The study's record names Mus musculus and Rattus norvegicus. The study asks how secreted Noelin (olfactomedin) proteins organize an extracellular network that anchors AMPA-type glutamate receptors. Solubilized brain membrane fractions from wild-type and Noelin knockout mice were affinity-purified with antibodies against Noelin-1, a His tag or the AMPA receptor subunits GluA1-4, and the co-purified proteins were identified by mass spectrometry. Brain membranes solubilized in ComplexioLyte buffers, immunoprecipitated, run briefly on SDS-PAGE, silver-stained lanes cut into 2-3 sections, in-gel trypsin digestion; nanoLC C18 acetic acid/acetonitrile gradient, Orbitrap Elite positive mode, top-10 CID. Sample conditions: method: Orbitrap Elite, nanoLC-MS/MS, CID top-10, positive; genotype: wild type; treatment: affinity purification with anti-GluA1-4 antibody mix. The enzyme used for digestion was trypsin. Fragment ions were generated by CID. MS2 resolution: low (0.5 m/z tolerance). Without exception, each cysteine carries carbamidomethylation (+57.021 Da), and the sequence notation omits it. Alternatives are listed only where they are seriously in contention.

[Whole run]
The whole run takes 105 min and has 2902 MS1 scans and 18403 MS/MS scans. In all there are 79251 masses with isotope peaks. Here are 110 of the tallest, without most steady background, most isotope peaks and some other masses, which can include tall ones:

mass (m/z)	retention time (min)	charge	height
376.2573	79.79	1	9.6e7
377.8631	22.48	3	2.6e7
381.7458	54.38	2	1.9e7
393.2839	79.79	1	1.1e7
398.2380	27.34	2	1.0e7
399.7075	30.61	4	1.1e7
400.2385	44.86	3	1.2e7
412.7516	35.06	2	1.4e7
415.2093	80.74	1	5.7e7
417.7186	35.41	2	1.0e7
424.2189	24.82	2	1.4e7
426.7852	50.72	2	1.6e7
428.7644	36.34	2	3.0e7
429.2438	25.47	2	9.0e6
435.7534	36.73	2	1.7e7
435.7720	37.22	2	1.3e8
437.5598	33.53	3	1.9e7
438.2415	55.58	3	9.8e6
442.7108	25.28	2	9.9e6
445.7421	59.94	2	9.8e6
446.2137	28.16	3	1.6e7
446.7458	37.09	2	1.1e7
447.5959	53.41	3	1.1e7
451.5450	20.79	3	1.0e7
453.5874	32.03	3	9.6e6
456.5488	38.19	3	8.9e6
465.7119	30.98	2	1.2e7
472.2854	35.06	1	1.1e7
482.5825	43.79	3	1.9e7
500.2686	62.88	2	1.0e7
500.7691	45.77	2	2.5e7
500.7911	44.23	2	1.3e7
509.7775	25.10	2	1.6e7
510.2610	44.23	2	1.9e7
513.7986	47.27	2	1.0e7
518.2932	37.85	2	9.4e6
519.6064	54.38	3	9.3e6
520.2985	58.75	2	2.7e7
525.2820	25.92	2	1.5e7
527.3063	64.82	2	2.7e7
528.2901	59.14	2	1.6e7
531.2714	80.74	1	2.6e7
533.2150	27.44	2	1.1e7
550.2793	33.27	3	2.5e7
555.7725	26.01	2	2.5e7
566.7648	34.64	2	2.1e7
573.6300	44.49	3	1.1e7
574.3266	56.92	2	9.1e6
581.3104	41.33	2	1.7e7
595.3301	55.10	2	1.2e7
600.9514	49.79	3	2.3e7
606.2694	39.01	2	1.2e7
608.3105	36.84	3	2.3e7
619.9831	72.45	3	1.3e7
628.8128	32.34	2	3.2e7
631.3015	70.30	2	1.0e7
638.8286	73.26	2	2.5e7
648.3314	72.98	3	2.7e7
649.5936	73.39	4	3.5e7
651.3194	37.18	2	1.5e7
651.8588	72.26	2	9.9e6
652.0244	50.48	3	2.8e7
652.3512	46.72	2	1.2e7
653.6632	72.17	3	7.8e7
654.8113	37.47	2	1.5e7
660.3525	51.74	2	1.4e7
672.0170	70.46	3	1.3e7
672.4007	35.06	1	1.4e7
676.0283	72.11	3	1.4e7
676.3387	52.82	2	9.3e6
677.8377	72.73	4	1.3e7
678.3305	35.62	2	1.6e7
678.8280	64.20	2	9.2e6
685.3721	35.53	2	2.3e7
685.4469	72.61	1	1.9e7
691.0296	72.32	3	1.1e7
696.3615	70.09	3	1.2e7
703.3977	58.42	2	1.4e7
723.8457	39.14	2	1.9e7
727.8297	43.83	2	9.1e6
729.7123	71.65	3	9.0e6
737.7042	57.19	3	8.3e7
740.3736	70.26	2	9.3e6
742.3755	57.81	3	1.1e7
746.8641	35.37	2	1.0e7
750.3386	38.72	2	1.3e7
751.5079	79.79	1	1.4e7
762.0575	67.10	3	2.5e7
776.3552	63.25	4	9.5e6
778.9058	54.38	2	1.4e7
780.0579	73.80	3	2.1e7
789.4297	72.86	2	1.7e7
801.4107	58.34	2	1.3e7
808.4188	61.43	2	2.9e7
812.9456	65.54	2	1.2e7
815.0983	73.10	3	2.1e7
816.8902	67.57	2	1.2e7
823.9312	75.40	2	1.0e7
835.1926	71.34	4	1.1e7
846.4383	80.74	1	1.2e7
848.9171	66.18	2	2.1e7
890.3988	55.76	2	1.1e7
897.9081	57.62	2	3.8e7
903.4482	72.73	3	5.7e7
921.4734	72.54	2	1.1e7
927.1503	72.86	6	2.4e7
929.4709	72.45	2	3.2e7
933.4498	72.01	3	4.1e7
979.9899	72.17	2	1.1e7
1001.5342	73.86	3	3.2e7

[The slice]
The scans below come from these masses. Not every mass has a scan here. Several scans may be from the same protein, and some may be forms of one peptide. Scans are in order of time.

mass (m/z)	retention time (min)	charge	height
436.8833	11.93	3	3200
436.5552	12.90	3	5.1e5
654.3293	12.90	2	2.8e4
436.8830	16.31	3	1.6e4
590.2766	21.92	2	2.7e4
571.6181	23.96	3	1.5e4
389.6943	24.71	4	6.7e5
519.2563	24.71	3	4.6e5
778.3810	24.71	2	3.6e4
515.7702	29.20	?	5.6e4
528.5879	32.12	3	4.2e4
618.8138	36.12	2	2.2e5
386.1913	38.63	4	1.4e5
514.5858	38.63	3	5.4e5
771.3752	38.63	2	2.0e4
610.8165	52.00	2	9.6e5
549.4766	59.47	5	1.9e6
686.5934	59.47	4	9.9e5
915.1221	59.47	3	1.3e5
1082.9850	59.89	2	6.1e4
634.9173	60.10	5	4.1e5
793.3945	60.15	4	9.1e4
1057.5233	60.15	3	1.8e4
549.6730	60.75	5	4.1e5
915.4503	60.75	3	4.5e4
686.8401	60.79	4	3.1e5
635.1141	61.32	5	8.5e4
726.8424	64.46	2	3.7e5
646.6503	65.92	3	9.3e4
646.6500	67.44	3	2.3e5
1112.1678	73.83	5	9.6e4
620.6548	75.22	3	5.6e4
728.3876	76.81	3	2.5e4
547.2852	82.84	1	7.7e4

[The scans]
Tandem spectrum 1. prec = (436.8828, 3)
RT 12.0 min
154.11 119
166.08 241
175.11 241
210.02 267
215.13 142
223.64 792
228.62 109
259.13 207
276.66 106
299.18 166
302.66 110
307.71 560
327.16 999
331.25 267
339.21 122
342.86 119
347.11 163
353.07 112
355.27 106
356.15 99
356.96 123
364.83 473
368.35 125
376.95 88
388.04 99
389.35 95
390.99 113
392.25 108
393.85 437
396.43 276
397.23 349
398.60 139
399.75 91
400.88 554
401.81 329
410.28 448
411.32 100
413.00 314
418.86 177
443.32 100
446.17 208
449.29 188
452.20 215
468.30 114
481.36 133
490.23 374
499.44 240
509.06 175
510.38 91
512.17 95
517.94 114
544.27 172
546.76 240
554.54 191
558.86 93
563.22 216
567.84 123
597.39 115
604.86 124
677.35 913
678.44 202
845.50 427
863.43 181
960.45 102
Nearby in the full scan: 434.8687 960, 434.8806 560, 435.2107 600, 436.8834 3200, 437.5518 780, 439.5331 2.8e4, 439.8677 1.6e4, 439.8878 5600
Assignments: 175.11 y1+ | 223.64 y3++ | 307.71 y5++ | 327.16 y8+++ | 331.25 y2+ | 364.83 y6++ | 393.85 y10+++ | 446.17 y3+ | 449.29 b4-H2O+ | 546.76 y9++ | 567.84 b10++ | 863.43 b8+
Leading candidate: ESLHNNPAN[Deamidated]RR (secure, 99%)

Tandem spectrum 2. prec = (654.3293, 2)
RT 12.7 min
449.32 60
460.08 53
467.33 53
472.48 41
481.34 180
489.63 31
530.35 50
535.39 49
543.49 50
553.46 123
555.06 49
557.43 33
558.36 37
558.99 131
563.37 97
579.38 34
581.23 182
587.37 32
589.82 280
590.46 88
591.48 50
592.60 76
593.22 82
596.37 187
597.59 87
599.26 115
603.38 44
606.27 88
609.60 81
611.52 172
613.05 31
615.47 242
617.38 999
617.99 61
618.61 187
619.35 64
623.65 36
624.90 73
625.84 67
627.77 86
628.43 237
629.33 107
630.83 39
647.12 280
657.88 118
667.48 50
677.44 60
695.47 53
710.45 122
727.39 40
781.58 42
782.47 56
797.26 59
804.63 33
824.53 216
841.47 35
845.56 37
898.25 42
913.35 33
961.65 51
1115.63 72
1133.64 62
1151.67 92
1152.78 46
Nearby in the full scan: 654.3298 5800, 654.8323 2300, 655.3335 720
Assignments: 449.32 b4-H2O+ | 467.33 b4+ | 563.37 b5-H2O+ | 581.23 b5+ | 589.82 y10++ | 596.37 y5-NH3+ | 677.44 b6-H2O+ | 695.47 b6+ | 710.45 y6-NH3+ | 727.39 y6+ | 841.47 y7+ | 1115.63 b10-H2O+ | 1133.64 b10+
Leading candidate: ESLHNNPANRR (secure, 99%)

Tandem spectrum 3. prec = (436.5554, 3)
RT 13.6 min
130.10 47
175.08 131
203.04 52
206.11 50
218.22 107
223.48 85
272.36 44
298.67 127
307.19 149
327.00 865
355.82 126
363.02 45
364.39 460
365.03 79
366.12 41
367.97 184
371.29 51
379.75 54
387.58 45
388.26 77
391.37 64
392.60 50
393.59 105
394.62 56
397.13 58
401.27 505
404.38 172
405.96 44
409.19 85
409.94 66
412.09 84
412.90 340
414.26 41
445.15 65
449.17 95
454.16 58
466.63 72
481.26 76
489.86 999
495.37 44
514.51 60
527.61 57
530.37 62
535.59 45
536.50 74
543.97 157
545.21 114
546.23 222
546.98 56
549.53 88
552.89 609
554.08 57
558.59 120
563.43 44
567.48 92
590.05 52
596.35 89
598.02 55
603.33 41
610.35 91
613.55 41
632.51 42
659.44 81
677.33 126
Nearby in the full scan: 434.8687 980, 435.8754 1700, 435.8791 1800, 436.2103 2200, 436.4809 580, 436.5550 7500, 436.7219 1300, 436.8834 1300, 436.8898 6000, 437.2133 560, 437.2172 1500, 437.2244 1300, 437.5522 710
Compared with scan 1, the neutral mass is about 0.98 Da lighter. The peaks in common include scan 1's b10++, y1+, y6++ and y8+++.
Assignments: 175.08 y1+ | 307.19 y5++ | 327.00 y8+++ | 364.39 y6++ | 445.15 y3+ | 449.17 b4-H2O+ | 489.86 y8++ | 546.23 y9++ | 567.48 b10++ | 596.35 y5-NH3+ | 677.33 b6-H2O+
Leading candidate: ESLHNNPANRR (secure, 99%)

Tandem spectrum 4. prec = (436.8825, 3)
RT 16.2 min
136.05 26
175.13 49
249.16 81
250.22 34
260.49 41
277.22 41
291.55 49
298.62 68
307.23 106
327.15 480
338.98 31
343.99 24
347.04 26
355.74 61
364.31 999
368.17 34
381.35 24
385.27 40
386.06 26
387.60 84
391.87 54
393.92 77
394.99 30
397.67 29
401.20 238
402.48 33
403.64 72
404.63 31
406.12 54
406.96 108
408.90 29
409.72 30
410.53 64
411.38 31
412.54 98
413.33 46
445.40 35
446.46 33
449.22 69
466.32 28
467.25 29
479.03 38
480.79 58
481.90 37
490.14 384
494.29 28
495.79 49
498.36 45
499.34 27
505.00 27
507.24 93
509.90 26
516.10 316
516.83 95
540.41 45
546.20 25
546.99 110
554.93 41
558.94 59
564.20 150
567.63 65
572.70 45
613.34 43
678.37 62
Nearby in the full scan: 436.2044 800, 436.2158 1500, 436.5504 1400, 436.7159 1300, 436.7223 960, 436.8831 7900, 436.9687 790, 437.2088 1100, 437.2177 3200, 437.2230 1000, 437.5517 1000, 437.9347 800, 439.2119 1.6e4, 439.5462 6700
Same precursor as scan 1, but 4 min later. A modification may sit on another residue here, which would move the fragments between the two sites. The peaks in common include that scan's y1+, y5++, y8+++ and y9++.
Assignments: 175.13 y1+ | 307.23 y5++ | 327.15 y8+++ | 364.31 y6++ | 445.40 y3+ | 467.25 b4+ | 490.14 y8++ or b9++ | 516.10 y4+ | 546.99 y9++ | 564.20 b5-H2O+ | 613.34 y5+
Leading candidate: ESLHN[Deamidated]NPANRR (probable, 95%)

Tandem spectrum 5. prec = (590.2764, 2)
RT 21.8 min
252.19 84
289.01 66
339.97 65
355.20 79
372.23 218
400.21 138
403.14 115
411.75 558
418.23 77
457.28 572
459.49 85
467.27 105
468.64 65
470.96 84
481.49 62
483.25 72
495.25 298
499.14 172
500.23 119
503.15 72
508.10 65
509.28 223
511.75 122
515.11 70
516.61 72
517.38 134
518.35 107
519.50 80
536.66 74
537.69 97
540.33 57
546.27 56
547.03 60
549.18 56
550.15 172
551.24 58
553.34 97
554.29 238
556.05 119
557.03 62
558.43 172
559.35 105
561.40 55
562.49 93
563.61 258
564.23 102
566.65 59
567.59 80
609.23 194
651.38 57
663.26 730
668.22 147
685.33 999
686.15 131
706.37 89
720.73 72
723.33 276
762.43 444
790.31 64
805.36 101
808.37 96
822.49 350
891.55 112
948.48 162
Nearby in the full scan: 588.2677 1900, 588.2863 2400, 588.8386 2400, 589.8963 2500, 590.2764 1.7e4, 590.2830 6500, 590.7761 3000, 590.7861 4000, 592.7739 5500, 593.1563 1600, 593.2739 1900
Assignments: 411.75 y7++ | 457.28 y4+ | 467.27 a4+ | 495.25 b4+ | 511.75 y9++ | 554.29 y5-NH3+ | 609.23 b5+ | 685.33 y6+ | 686.15 y6+ isotope | 706.37 b6-NH3+ | 723.33 b6+ | 805.36 y7-NH3+ | 822.49 y7+ | 891.55 b8+
Leading candidate: [Formyl]-ESLHNNPANR (favoured, 80%); else ES[Formyl]LHNNPANR (outside chance, 5%)

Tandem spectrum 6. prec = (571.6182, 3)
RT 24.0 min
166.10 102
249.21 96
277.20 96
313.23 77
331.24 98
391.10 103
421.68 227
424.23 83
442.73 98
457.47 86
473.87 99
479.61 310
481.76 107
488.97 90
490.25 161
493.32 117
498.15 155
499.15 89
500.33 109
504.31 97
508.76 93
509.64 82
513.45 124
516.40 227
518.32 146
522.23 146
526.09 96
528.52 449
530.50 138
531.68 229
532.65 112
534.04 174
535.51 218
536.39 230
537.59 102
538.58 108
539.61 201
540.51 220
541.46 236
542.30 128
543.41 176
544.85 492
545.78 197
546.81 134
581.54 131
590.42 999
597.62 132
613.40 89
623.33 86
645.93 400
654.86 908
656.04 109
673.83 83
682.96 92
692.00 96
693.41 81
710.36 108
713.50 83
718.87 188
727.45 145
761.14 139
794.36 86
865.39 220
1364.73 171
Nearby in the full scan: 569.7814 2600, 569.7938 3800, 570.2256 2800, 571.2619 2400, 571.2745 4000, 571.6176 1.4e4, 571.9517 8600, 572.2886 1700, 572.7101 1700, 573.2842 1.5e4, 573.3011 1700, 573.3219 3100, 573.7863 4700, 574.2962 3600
Assignments: 166.10 y2++ | 249.21 a2+ | 277.20 b2+ | 313.23 y2-H2O+ | 331.24 y2+ | 421.68 y7++ | 479.61 y12+++ | 490.25 y8++ | 493.32 b8++ | 500.33 y4-NH3+ | 528.52 y13+++ | 541.46 b9-H2O++ | 590.42 y10++ | 645.93 y11-H2O++ | 654.86 y11++ | 682.96 b12-H2O++ | 692.00 b12++ | 718.87 y12++
Leading candidate: EFKESLHNNPAN[Deamidated]RR (favoured, 80%); else EFKESLHN[Deamidated]NPANRR (outside chance, 20%)

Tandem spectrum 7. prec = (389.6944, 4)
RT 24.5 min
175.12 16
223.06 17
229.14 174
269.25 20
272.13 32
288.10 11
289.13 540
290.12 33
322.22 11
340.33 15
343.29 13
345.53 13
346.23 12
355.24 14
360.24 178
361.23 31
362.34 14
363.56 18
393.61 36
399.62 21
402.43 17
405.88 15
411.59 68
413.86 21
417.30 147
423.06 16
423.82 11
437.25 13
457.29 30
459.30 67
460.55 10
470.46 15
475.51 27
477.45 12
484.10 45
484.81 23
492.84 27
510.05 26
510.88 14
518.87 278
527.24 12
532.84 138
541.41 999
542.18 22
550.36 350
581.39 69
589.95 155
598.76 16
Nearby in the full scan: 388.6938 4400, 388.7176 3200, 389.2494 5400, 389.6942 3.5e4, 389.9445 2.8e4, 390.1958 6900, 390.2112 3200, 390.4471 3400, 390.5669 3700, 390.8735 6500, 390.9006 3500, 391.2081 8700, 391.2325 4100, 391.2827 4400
Assignments: 229.14 y4++ | 272.13 y2-NH3+ | 289.13 y2+ | 360.24 y3+ | 361.23 y3+ isotope | 457.29 y4+ | 541.41 b9-H2O++ | 550.36 b9++ | 589.95 b10-H2O++
Leading candidate: EFKESLHNNPANR (secure, 98%)

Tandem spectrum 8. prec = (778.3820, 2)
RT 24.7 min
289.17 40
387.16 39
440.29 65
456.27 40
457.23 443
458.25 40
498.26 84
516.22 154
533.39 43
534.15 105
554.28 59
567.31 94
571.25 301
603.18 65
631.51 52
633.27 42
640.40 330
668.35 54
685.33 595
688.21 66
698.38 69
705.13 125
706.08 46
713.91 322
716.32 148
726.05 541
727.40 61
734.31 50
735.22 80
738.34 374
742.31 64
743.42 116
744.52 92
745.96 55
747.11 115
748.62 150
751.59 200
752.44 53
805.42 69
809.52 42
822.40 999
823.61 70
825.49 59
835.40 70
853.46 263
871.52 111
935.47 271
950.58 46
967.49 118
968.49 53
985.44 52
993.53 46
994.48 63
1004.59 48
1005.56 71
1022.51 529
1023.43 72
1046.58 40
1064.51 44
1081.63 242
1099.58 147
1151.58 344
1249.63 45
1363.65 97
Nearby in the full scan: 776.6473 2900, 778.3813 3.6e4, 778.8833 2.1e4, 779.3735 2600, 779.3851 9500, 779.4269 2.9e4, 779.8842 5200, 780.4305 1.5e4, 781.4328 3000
Assignments: 289.17 y2+ | 387.16 b3-H2O+ | 440.29 y4-NH3+ | 457.23 y4+ | 458.25 y4+ isotope | 516.22 b4-H2O+ | 534.15 b4+ | 554.28 y5-NH3+ | 567.31 y10-H2O++ | 571.25 y5+ | 603.18 b5-H2O+ | 640.40 y11++ | 668.35 y6-NH3+ | 685.33 y6+ | 705.13 y12-H2O++ | 713.91 y12++ | 716.32 b6-H2O+ | 734.31 b6+ | 805.42 y7-NH3+ | 822.40 y7+ | 853.46 b7-H2O+ | 871.52 b7+ | 935.47 y8+ | 967.49 b8-H2O+ | 985.44 b8+ | 1004.59 y9-H2O+ | 1005.56 y9-NH3+ | 1022.51 y9+ | 1023.43 y9+ isotope | 1081.63 b9-H2O+ | 1099.58 b9+ | 1151.58 y10+ | 1249.63 b11-H2O+ | 1363.65 b12-H2O+
Leading candidate: EFKESLHNNPANR (secure, 99%)

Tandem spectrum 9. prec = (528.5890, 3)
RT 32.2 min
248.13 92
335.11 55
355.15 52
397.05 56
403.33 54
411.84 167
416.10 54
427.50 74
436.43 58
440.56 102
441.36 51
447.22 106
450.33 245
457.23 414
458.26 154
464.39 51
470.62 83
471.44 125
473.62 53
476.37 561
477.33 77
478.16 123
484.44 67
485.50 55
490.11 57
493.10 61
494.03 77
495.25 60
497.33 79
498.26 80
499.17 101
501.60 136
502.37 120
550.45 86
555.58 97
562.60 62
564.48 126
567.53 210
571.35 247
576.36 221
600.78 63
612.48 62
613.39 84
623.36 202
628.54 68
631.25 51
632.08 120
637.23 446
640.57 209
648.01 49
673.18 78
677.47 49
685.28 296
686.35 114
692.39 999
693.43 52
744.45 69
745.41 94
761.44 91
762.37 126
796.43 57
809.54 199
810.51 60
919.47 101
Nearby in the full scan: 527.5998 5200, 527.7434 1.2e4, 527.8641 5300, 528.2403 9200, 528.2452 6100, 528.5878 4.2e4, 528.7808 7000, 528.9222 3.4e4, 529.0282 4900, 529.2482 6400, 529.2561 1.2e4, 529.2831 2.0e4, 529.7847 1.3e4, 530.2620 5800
Compared with scan 8, the neutral mass is about 28.00 Da heavier. Recurring here: that scan's y4+, y5+, y6+ and y11++. Moved by the same mass: that scan's b6+ to 762.37.
Assignments: 411.84 y7++ | 450.33 b7++ | 457.23 y4+ | 458.26 y4+ isotope | 476.37 y12+++ | 564.48 b9++ | 571.35 y5+ | 576.36 y10++ | 640.57 y11++ | 685.28 y6+ | 686.35 y6+ isotope | 762.37 b6+
Leading candidate: [Formyl]-EFKESLHNNPANR (favoured, 80%)

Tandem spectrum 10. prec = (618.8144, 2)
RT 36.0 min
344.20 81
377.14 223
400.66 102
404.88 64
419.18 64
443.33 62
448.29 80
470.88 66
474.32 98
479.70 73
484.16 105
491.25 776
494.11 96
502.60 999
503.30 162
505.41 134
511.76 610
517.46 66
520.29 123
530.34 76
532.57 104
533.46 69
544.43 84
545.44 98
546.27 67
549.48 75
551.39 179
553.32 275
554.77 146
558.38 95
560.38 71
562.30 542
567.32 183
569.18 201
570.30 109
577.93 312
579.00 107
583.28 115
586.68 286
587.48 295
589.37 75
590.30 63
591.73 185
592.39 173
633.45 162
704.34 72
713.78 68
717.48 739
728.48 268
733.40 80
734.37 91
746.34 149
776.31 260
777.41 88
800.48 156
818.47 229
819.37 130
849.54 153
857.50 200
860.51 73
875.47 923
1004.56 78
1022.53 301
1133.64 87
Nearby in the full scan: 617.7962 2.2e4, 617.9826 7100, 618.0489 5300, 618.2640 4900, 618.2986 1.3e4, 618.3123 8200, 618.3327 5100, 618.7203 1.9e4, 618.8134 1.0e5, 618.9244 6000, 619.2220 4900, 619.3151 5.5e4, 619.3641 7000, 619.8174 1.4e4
Assignments: 344.20 b3-H2O+ | 377.14 y3+ | 419.18 b4+ | 491.25 y4+ | 511.76 y9++ | 520.29 b5+ | 562.30 y10++ | 633.45 b6+ | 717.48 y6+ | 728.48 b7-H2O+ | 746.34 b7+ | 800.48 y7-H2O+ | 818.47 y7+ | 819.37 y7+ isotope | 857.50 y8-H2O+ | 860.51 b8+ | 875.47 y8+ | 1004.56 y9-H2O+ | 1022.53 y9+
Leading candidate: LTM[Oxidation]GTLLNSDR (secure, 99%)

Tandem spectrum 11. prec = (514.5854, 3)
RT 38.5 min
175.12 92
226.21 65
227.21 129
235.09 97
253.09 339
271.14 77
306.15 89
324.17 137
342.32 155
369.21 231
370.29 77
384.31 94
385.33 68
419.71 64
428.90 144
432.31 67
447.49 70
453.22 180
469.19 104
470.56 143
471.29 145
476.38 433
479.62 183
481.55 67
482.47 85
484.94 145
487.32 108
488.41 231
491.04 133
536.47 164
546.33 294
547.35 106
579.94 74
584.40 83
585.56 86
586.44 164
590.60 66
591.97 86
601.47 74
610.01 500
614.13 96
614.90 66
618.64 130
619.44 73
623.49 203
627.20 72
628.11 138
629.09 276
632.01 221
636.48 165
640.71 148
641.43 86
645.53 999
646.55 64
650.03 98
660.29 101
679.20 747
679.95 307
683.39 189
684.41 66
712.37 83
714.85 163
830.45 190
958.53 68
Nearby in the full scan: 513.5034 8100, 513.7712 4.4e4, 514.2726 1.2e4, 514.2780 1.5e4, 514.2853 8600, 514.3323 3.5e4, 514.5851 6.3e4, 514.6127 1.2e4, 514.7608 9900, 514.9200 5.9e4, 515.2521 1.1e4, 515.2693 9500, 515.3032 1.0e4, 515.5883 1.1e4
Assignments: 226.21 y2-H2O+ | 227.21 y2-NH3+ | 235.09 b2-H2O+ | 253.09 b2+ | 306.15 b3-H2O+ | 324.17 b3+ | 342.32 y6++ | 432.31 y4+ | 453.22 b4-H2O+ | 476.38 y12+++ | 536.47 y9++ | 546.33 y5+ | 547.35 y5+ isotope | 584.40 b5+ | 610.01 y10++ | 636.48 y11-H2O++ | 645.53 y11++ | 650.03 b11++ | 683.39 y6+ | 684.41 y6+ isotope | 712.37 b6+ | 830.45 y7+ | 958.53 y8+
Leading candidate: DHAFLQFHNSTPK (secure, 99%)

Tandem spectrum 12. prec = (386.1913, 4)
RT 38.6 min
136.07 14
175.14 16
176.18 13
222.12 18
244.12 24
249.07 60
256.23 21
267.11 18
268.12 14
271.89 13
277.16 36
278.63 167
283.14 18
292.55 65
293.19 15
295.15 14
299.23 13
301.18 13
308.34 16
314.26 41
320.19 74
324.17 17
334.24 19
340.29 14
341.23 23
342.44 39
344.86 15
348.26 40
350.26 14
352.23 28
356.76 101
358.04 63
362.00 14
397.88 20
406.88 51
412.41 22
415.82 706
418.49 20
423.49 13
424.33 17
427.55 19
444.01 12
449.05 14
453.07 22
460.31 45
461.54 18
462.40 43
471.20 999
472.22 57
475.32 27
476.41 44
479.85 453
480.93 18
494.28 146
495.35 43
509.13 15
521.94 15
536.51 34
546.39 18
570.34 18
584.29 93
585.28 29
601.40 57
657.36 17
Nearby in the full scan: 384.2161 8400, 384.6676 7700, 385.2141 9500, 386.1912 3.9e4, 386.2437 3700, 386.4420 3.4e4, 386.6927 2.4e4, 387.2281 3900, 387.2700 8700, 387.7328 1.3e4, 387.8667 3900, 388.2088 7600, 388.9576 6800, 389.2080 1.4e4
Assignments: 244.12 y2+ | 356.76 b6++ | 415.82 y7++ | 471.20 b4+ | 472.22 b4+ isotope | 479.85 y8++ | 536.51 y9++ | 584.29 b5+ | 585.28 b5+ isotope
Leading candidate: DHAFLQFHNSTPK (secure, 99%)

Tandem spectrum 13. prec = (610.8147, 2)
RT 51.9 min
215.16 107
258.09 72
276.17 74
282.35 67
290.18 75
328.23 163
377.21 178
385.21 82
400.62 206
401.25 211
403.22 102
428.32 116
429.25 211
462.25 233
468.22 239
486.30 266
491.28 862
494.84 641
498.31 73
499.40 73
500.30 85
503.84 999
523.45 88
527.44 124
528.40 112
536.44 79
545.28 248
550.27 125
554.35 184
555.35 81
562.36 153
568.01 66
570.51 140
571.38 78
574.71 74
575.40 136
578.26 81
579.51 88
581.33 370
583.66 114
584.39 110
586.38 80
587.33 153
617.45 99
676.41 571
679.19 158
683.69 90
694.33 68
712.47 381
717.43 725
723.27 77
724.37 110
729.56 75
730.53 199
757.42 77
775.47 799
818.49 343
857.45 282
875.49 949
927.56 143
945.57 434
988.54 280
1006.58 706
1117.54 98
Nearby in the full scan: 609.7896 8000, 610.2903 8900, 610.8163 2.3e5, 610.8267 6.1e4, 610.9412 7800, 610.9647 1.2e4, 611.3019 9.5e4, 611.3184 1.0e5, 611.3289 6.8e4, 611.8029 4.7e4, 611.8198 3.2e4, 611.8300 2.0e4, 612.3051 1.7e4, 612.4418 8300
Relative to scan 10, this peptide measures about 16.00 Da lighter. Recurring here: that scan's y3+, y4+, y6+, y7+ and y8+. Moved by the same mass, divided by the ion's charge: scan 10's b4+ to 403.22, b6+ to 617.45, b7+ to 730.53, y9+ to 1006.58, y9++ to 503.84.
Assignments: 215.16 b2+ | 290.18 y2+ | 328.23 b3-H2O+ | 377.21 y3+ | 385.21 b4-H2O+ | 403.22 b4+ | 486.30 b5-H2O+ | 491.28 y4+ | 503.84 y9++ | 554.35 y10++ | 586.38 y5-H2O+ | 587.33 y5-NH3+ | 617.45 b6+ | 712.47 b7-H2O+ | 717.43 y6+ | 730.53 b7+ | 818.49 y7+ | 857.45 y8-H2O+ | 875.49 y8+ | 988.54 y9-H2O+ | 1006.58 y9+
Leading candidate: LTMGTLLNSDR (secure, 99%)

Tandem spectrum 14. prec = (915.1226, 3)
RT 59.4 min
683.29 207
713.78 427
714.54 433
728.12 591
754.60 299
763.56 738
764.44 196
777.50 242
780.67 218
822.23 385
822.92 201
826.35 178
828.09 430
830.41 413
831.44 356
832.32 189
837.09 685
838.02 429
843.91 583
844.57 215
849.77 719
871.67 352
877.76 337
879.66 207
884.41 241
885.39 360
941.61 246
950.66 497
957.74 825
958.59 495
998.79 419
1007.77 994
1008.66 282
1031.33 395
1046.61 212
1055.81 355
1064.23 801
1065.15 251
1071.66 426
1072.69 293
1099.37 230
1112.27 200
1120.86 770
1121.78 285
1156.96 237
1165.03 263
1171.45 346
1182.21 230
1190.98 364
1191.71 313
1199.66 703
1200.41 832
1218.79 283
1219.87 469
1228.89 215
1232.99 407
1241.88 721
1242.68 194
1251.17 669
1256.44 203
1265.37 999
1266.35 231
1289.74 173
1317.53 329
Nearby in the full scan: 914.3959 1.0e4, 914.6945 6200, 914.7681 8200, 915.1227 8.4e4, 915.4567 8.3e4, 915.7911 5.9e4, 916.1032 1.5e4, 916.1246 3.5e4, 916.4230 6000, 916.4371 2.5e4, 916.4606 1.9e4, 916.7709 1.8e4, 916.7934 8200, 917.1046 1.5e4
Assignments: 683.29 y6+ | 728.12 b13++ | 754.60 b14-H2O++ | 763.56 b14++ | 830.41 y7+ | 837.09 b15++ | 844.57 b8+ | 849.77 y14++ | 877.76 y23+++ | 941.61 y8-NH3+ or y16-H2O++ | 950.66 y16++ | 957.74 b17++ | 1007.77 y17++ | 1031.33 b18++ | 1046.61 b10+ | 1064.23 y18++ | 1071.66 y9+ | 1072.69 y9+ isotope | 1120.86 y19++ | 1156.96 b20++ | 1171.45 y20++ | 1199.66 y21++ | 1200.41 b21++ | 1218.79 y10+ | 1265.37 y22++ | 1289.74 y11+
Leading candidate: LTMGTLLNSDRDHAFLQFHNSTPK (secure, 99%)

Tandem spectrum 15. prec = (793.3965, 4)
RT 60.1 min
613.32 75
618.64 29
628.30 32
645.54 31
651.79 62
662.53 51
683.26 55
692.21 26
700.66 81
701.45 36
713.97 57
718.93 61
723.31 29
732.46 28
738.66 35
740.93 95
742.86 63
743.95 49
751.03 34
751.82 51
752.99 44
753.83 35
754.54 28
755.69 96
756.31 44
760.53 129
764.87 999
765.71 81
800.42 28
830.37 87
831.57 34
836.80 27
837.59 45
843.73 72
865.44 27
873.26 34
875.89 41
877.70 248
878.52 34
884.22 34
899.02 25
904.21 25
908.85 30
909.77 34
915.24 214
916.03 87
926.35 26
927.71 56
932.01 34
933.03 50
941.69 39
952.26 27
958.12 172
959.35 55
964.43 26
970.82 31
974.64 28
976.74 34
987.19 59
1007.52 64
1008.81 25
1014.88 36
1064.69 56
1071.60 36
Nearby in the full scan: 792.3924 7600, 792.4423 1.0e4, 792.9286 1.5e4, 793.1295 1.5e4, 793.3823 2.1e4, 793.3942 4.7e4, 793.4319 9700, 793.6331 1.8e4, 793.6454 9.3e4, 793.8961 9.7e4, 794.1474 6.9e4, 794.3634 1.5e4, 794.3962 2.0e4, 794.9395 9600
Against scan 14, this peptide measures about 427.21 Da heavier. The peaks in common include that scan's y6+, y9+ and y23+++.
Assignments: 683.26 y6+ | 700.66 b19+++ | 830.37 y7+ or b8+ | 877.70 y23+++ | 915.24 y24+++ | 1071.60 y9+
Leading candidate: DPSKLTMGTLLNSDRDHAFLQFHNSTPK (secure, 99%)

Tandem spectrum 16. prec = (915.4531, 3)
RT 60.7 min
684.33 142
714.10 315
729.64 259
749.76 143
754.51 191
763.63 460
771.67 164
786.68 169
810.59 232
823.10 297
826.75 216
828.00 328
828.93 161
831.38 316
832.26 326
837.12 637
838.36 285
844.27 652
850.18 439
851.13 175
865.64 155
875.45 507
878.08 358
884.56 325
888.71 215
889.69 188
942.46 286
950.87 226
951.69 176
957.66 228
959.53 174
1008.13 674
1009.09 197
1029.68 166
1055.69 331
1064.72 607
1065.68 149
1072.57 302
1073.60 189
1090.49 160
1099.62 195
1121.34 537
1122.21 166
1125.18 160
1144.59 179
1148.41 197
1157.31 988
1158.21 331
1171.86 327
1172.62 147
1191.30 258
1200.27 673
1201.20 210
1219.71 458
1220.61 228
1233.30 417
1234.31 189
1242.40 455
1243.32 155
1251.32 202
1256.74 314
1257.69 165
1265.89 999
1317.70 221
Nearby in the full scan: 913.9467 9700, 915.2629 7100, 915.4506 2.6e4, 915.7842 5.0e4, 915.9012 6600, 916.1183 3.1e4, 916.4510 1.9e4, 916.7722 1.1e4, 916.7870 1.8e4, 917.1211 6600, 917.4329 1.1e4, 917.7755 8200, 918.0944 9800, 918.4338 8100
Relative to scan 14, the neutral mass is about 0.99 Da heavier. The peaks in common include scan 14's b20++, y14++, y16++, y17++, y18++, y19++, y20++ and y23+++.
Assignments: 684.33 y6+ | 763.63 b14++ | 831.38 y7+ | 837.12 b15++ | 844.27 y22+++ or b8+ | 850.18 y14++ | 878.08 y23+++ | 950.87 y16++ | 957.66 b17++ | 959.53 y8+ | 1008.13 y17++ | 1064.72 y18++ | 1072.57 y9+ | 1073.60 y9+ isotope | 1099.62 b19++ | 1121.34 y19++ | 1157.31 b20++ | 1171.86 y20++ | 1200.27 y21++ | 1219.71 y10+ | 1220.61 y10+ isotope | 1251.32 b22++ | 1265.89 y22++ | 1317.70 b12+
Leading candidate: LTMGTLLNSDRDHAFLQFHN[Deamidated]STPK (probable, 95%)

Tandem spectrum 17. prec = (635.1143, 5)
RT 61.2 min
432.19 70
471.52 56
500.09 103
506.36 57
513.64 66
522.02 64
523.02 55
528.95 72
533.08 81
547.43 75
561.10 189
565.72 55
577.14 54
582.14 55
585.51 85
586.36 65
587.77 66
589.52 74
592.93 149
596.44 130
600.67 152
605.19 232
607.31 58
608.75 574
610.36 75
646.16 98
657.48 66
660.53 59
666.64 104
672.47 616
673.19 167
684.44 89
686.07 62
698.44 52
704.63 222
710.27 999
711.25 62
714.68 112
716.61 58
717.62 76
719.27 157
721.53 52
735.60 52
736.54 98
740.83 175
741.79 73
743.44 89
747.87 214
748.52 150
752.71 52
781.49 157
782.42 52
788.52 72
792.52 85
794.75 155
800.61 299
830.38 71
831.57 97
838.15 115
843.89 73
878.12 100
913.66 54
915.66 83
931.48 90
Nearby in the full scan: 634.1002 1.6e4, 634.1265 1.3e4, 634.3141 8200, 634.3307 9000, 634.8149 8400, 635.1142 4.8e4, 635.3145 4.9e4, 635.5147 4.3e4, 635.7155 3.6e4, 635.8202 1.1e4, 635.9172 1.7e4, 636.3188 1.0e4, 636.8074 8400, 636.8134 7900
Assignments: 432.19 y4+ | 672.47 y17+++ | 684.44 y6+ | 710.27 y18+++ | 747.87 y19+++ | 800.61 y21+++ | 830.38 b8+ | 831.57 y7+ | 915.66 y24+++ | 931.48 b9+
Leading candidate: DPSKLTMGTLLNSDRDHAFLQFHN[Deamidated]STPK (probable, 85%)

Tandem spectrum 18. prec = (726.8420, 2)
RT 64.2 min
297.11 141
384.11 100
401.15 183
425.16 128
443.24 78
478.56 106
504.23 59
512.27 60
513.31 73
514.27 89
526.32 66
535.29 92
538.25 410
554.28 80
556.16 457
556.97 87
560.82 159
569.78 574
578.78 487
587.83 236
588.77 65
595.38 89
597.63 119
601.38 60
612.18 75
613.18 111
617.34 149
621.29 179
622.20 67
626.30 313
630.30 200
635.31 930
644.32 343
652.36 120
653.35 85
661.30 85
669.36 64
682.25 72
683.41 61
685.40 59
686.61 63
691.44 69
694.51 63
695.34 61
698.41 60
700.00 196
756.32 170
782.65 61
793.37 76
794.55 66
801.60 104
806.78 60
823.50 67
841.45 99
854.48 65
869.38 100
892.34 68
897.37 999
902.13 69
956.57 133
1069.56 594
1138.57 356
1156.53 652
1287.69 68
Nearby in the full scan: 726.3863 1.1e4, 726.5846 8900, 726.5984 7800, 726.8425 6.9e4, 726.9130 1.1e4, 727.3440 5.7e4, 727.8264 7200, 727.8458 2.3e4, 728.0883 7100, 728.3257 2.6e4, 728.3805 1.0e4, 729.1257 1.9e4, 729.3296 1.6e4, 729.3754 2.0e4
Assignments: 297.11 y2+ | 384.11 y3+ | 425.16 b4-H2O+ | 443.24 b4+ | 535.29 b10++ | 538.25 b5-H2O+ | 556.16 b5+ | 556.97 b5+ isotope | 578.78 b11++ | 612.18 y5+ | 635.31 b6-H2O+ | 644.32 b12++ | 653.35 b6+ | 698.41 y12++ | 823.50 b8-H2O+ | 841.45 b8+ | 897.37 y8+ | 956.57 b9+ | 1069.56 b10+ | 1138.57 b11-H2O+ | 1156.53 b11+ | 1287.69 b12+
Leading candidate: GFHTIPSTDISMF (secure, 99%)

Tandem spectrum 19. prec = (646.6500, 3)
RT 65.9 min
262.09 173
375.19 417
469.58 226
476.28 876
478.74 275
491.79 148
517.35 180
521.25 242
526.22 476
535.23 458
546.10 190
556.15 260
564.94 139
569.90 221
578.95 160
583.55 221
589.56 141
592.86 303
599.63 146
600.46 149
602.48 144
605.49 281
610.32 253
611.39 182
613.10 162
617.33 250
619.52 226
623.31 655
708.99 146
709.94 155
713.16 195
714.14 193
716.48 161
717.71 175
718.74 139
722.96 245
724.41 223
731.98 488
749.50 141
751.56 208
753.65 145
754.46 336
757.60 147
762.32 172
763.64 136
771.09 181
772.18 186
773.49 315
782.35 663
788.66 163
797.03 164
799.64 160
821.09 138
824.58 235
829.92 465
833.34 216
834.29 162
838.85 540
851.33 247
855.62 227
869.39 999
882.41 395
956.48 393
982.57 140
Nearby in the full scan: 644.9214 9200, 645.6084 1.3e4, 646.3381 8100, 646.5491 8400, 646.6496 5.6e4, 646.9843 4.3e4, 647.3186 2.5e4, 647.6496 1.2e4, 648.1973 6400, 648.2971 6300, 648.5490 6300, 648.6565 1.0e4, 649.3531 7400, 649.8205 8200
Relative to scan 18, this peptide measures about 485.26 Da heavier. Recurring here: scan 18's b9+ and b10++. Shifted by that mass: scan 18's y3+ to 869.39 (y7+ here).
Assignments: 262.09 y2+ | 375.19 y3+ | 476.28 y4+ | 478.74 b9++ | 491.79 y8++ | 526.22 b10-H2O++ | 535.23 b10++ | 592.86 b11++ | 623.31 y5+ | 722.96 b13-H2O++ | 731.98 b13++ | 754.46 y6+ | 773.49 b14-H2O++ | 782.35 b14++ | 829.92 b15-H2O++ | 838.85 b15++ | 851.33 y7-H2O+ | 869.39 y7+ | 882.41 b16++ | 956.48 b9+ | 982.57 y8+
Leading candidate: GFHTIPSTDIS[Formyl]MFTLSR (probable, 90%)

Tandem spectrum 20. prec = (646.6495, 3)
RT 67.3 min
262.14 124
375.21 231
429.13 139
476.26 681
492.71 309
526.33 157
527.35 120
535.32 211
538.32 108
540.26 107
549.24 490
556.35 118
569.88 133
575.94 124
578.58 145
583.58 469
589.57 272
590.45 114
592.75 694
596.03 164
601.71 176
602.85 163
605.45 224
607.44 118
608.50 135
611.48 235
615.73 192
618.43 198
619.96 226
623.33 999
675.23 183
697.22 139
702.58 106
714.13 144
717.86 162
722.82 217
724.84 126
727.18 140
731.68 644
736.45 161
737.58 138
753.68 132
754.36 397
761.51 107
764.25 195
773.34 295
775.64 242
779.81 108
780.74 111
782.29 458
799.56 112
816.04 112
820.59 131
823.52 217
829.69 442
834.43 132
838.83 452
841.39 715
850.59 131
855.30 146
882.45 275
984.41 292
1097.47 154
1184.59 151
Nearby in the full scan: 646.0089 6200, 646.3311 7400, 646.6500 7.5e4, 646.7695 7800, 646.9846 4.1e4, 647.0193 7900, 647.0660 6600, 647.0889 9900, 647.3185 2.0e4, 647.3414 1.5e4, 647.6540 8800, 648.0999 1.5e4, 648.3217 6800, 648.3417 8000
Same precursor as scan 19. A modification may sit on another residue here, which would move the fragments between the two sites. Recurring here: that scan's b14++, b15++, b16++, y2+, y3+, y4+, y5+ and y6+.
Assignments: 262.14 y2+ | 375.21 y3+ | 476.26 y4+ | 492.71 b9++ | 535.32 y9++ | 540.26 b10-H2O++ | 549.24 b10++ | 556.35 b5+ | 592.75 b11++ | 623.33 y5+ | 722.82 b13-H2O++ | 731.68 b13++ | 754.36 y6+ | 773.34 b14-H2O++ | 782.29 b14++ | 838.83 b15++ | 841.39 y7+ | 882.45 b16++ | 984.41 b9+ | 1097.47 b10+ | 1184.59 b11+
Leading candidate: GFHTIPS[Formyl]TDISMFTLSR (uncertain, 55%); else GFHTIPST[Formyl]DISMFTLSR (outside chance, 30%)

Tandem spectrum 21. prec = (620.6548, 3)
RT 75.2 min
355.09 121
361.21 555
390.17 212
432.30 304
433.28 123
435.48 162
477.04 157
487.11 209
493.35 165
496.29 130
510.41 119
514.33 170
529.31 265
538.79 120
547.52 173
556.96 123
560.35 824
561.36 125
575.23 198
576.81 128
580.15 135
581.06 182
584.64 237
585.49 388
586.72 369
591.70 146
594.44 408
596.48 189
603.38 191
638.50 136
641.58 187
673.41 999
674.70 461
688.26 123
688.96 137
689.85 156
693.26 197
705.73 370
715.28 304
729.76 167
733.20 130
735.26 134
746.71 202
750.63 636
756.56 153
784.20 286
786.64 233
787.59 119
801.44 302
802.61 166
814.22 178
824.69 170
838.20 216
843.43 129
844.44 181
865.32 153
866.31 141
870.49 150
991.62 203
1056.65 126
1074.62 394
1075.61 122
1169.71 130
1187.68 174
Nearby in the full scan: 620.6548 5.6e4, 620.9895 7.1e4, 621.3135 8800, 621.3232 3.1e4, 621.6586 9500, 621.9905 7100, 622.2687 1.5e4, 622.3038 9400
Assignments: 361.21 y2+ | 432.30 y3+ | 433.28 y3+ isotope | 560.35 y4+ | 561.36 y4+ isotope | 575.23 b6+ | 585.49 b11-H2O++ | 594.44 b11++ | 673.41 y5+ | 688.26 b7+ | 715.28 b13++ | 750.63 b14++ | 786.64 y6+ | 787.59 y6+ isotope | 801.44 b8+ | 802.61 b8+ isotope | 838.20 y13++ | 843.43 b15++ | 870.49 b9-H2O+ | 1074.62 b10+ | 1075.61 b10+ isotope | 1187.68 b11+
Leading candidate: GAGCQTLLSWLLQAWR (secure, 99%)

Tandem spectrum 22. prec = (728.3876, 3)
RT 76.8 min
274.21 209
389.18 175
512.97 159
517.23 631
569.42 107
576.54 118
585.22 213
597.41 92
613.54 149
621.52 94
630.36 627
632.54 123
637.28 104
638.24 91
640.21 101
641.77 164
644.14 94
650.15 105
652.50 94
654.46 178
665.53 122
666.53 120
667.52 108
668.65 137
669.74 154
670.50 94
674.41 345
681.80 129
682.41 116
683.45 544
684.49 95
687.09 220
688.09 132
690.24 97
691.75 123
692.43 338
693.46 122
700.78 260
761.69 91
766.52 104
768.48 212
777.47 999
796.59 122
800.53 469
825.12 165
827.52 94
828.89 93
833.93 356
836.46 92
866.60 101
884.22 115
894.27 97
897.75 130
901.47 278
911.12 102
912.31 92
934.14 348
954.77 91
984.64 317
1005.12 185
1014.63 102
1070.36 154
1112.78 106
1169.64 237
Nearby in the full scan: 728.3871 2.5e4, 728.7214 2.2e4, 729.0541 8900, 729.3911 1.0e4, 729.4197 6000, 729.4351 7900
Assignments: 274.21 y2+ | 389.18 y3+ | 517.23 y4+ | 585.22 b11++ | 630.36 y5+ | 640.21 b6-H2O+ | 641.77 b12++ | 683.45 b13-H2O++ | 692.43 b13++ | 768.48 b15-H2O++ | 777.47 b15++ | 800.53 y7+ | 825.12 b16-H2O++ | 833.93 b16++ | 901.47 y8+ | 934.14 y17++ | 984.64 y18++ | 1005.12 b19++ | 1014.63 y9+ | 1169.64 b11+
Leading candidate: NTTPDELLS[Formyl]AVLTAVLQDVR (favoured, 80%)

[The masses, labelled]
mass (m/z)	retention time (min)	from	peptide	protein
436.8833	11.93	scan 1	ESLHNNPAN[Deamidated]RR	Cacng3
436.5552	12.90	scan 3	ESLHNNPANRR	Cacng3
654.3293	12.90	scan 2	ESLHNNPANRR	Cacng3
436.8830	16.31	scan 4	ESLHN[Deamidated]NPANRR	Cacng3
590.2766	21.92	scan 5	[Formyl]-ESLHNNPANR (site uncertain)	Cacng3
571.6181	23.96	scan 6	EFKESLHNNPAN[Deamidated]RR (site uncertain)	Cacng3
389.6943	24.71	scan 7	EFKESLHNNPANR	Cacng3
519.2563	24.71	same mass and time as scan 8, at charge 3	EFKESLHNNPANR	Cacng3
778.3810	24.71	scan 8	EFKESLHNNPANR	Cacng3
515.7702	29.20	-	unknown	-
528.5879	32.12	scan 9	[Formyl]-EFKESLHNNPANR (uncertain)	Cacng3, if the peptide is right
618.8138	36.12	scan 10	LTM[Oxidation]GTLLNSDR	Cacng3
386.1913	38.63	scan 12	DHAFLQFHNSTPK	Cacng3
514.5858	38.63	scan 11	DHAFLQFHNSTPK	Cacng3
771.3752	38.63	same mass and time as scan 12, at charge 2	DHAFLQFHNSTPK	Cacng3
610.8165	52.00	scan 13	LTMGTLLNSDR	Cacng3
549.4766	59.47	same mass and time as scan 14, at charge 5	LTMGTLLNSDRDHAFLQFHNSTPK	Cacng3
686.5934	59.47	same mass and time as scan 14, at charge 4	LTMGTLLNSDRDHAFLQFHNSTPK	Cacng3
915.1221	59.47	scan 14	LTMGTLLNSDRDHAFLQFHNSTPK	Cacng3
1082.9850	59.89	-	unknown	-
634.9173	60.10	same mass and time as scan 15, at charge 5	DPSKLTMGTLLNSDRDHAFLQFHNSTPK	Cacng3
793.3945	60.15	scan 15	DPSKLTMGTLLNSDRDHAFLQFHNSTPK	Cacng3
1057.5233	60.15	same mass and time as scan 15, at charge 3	DPSKLTMGTLLNSDRDHAFLQFHNSTPK	Cacng3
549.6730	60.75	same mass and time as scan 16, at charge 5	LTMGTLLNSDRDHAFLQFHN[Deamidated]STPK	Cacng3
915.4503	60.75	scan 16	LTMGTLLNSDRDHAFLQFHN[Deamidated]STPK	Cacng3
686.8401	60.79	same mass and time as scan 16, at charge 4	LTMGTLLNSDRDHAFLQFHN[Deamidated]STPK	Cacng3
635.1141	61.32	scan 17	DPSKLTMGTLLNSDRDHAFLQFHN[Deamidated]STPK	Cacng3
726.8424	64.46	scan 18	GFHTIPSTDISMF	Cacng3
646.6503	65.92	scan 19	GFHTIPSTDIS[Formyl]MFTLSR	Cacng3
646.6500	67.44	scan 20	GFHTIPS[Formyl]TDISMFTLSR (site uncertain)	Cacng3
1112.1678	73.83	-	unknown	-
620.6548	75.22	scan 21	GAGCQTLLSWLLQAWR	RIKEN cDNA 2410002F23 gene (Q3TE80)
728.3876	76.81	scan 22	NTTPDELLS[Formyl]AVLTAVLQDVR (uncertain)	Acaa1a, if the peptide is right
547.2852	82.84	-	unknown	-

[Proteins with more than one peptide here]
- Scans 1, 2, 3, 4, 5, 6, 7, 8, 10, 11, 12, 13, 14, 15, 16, 17, 18, 19 and 20: 10 peptides of Voltage-dependent calcium channel gamma-3 subunit (Cacng3, Q9JJV5). These scans cover residues 253-311 of its 315 residues. Scan 9 may belong here too.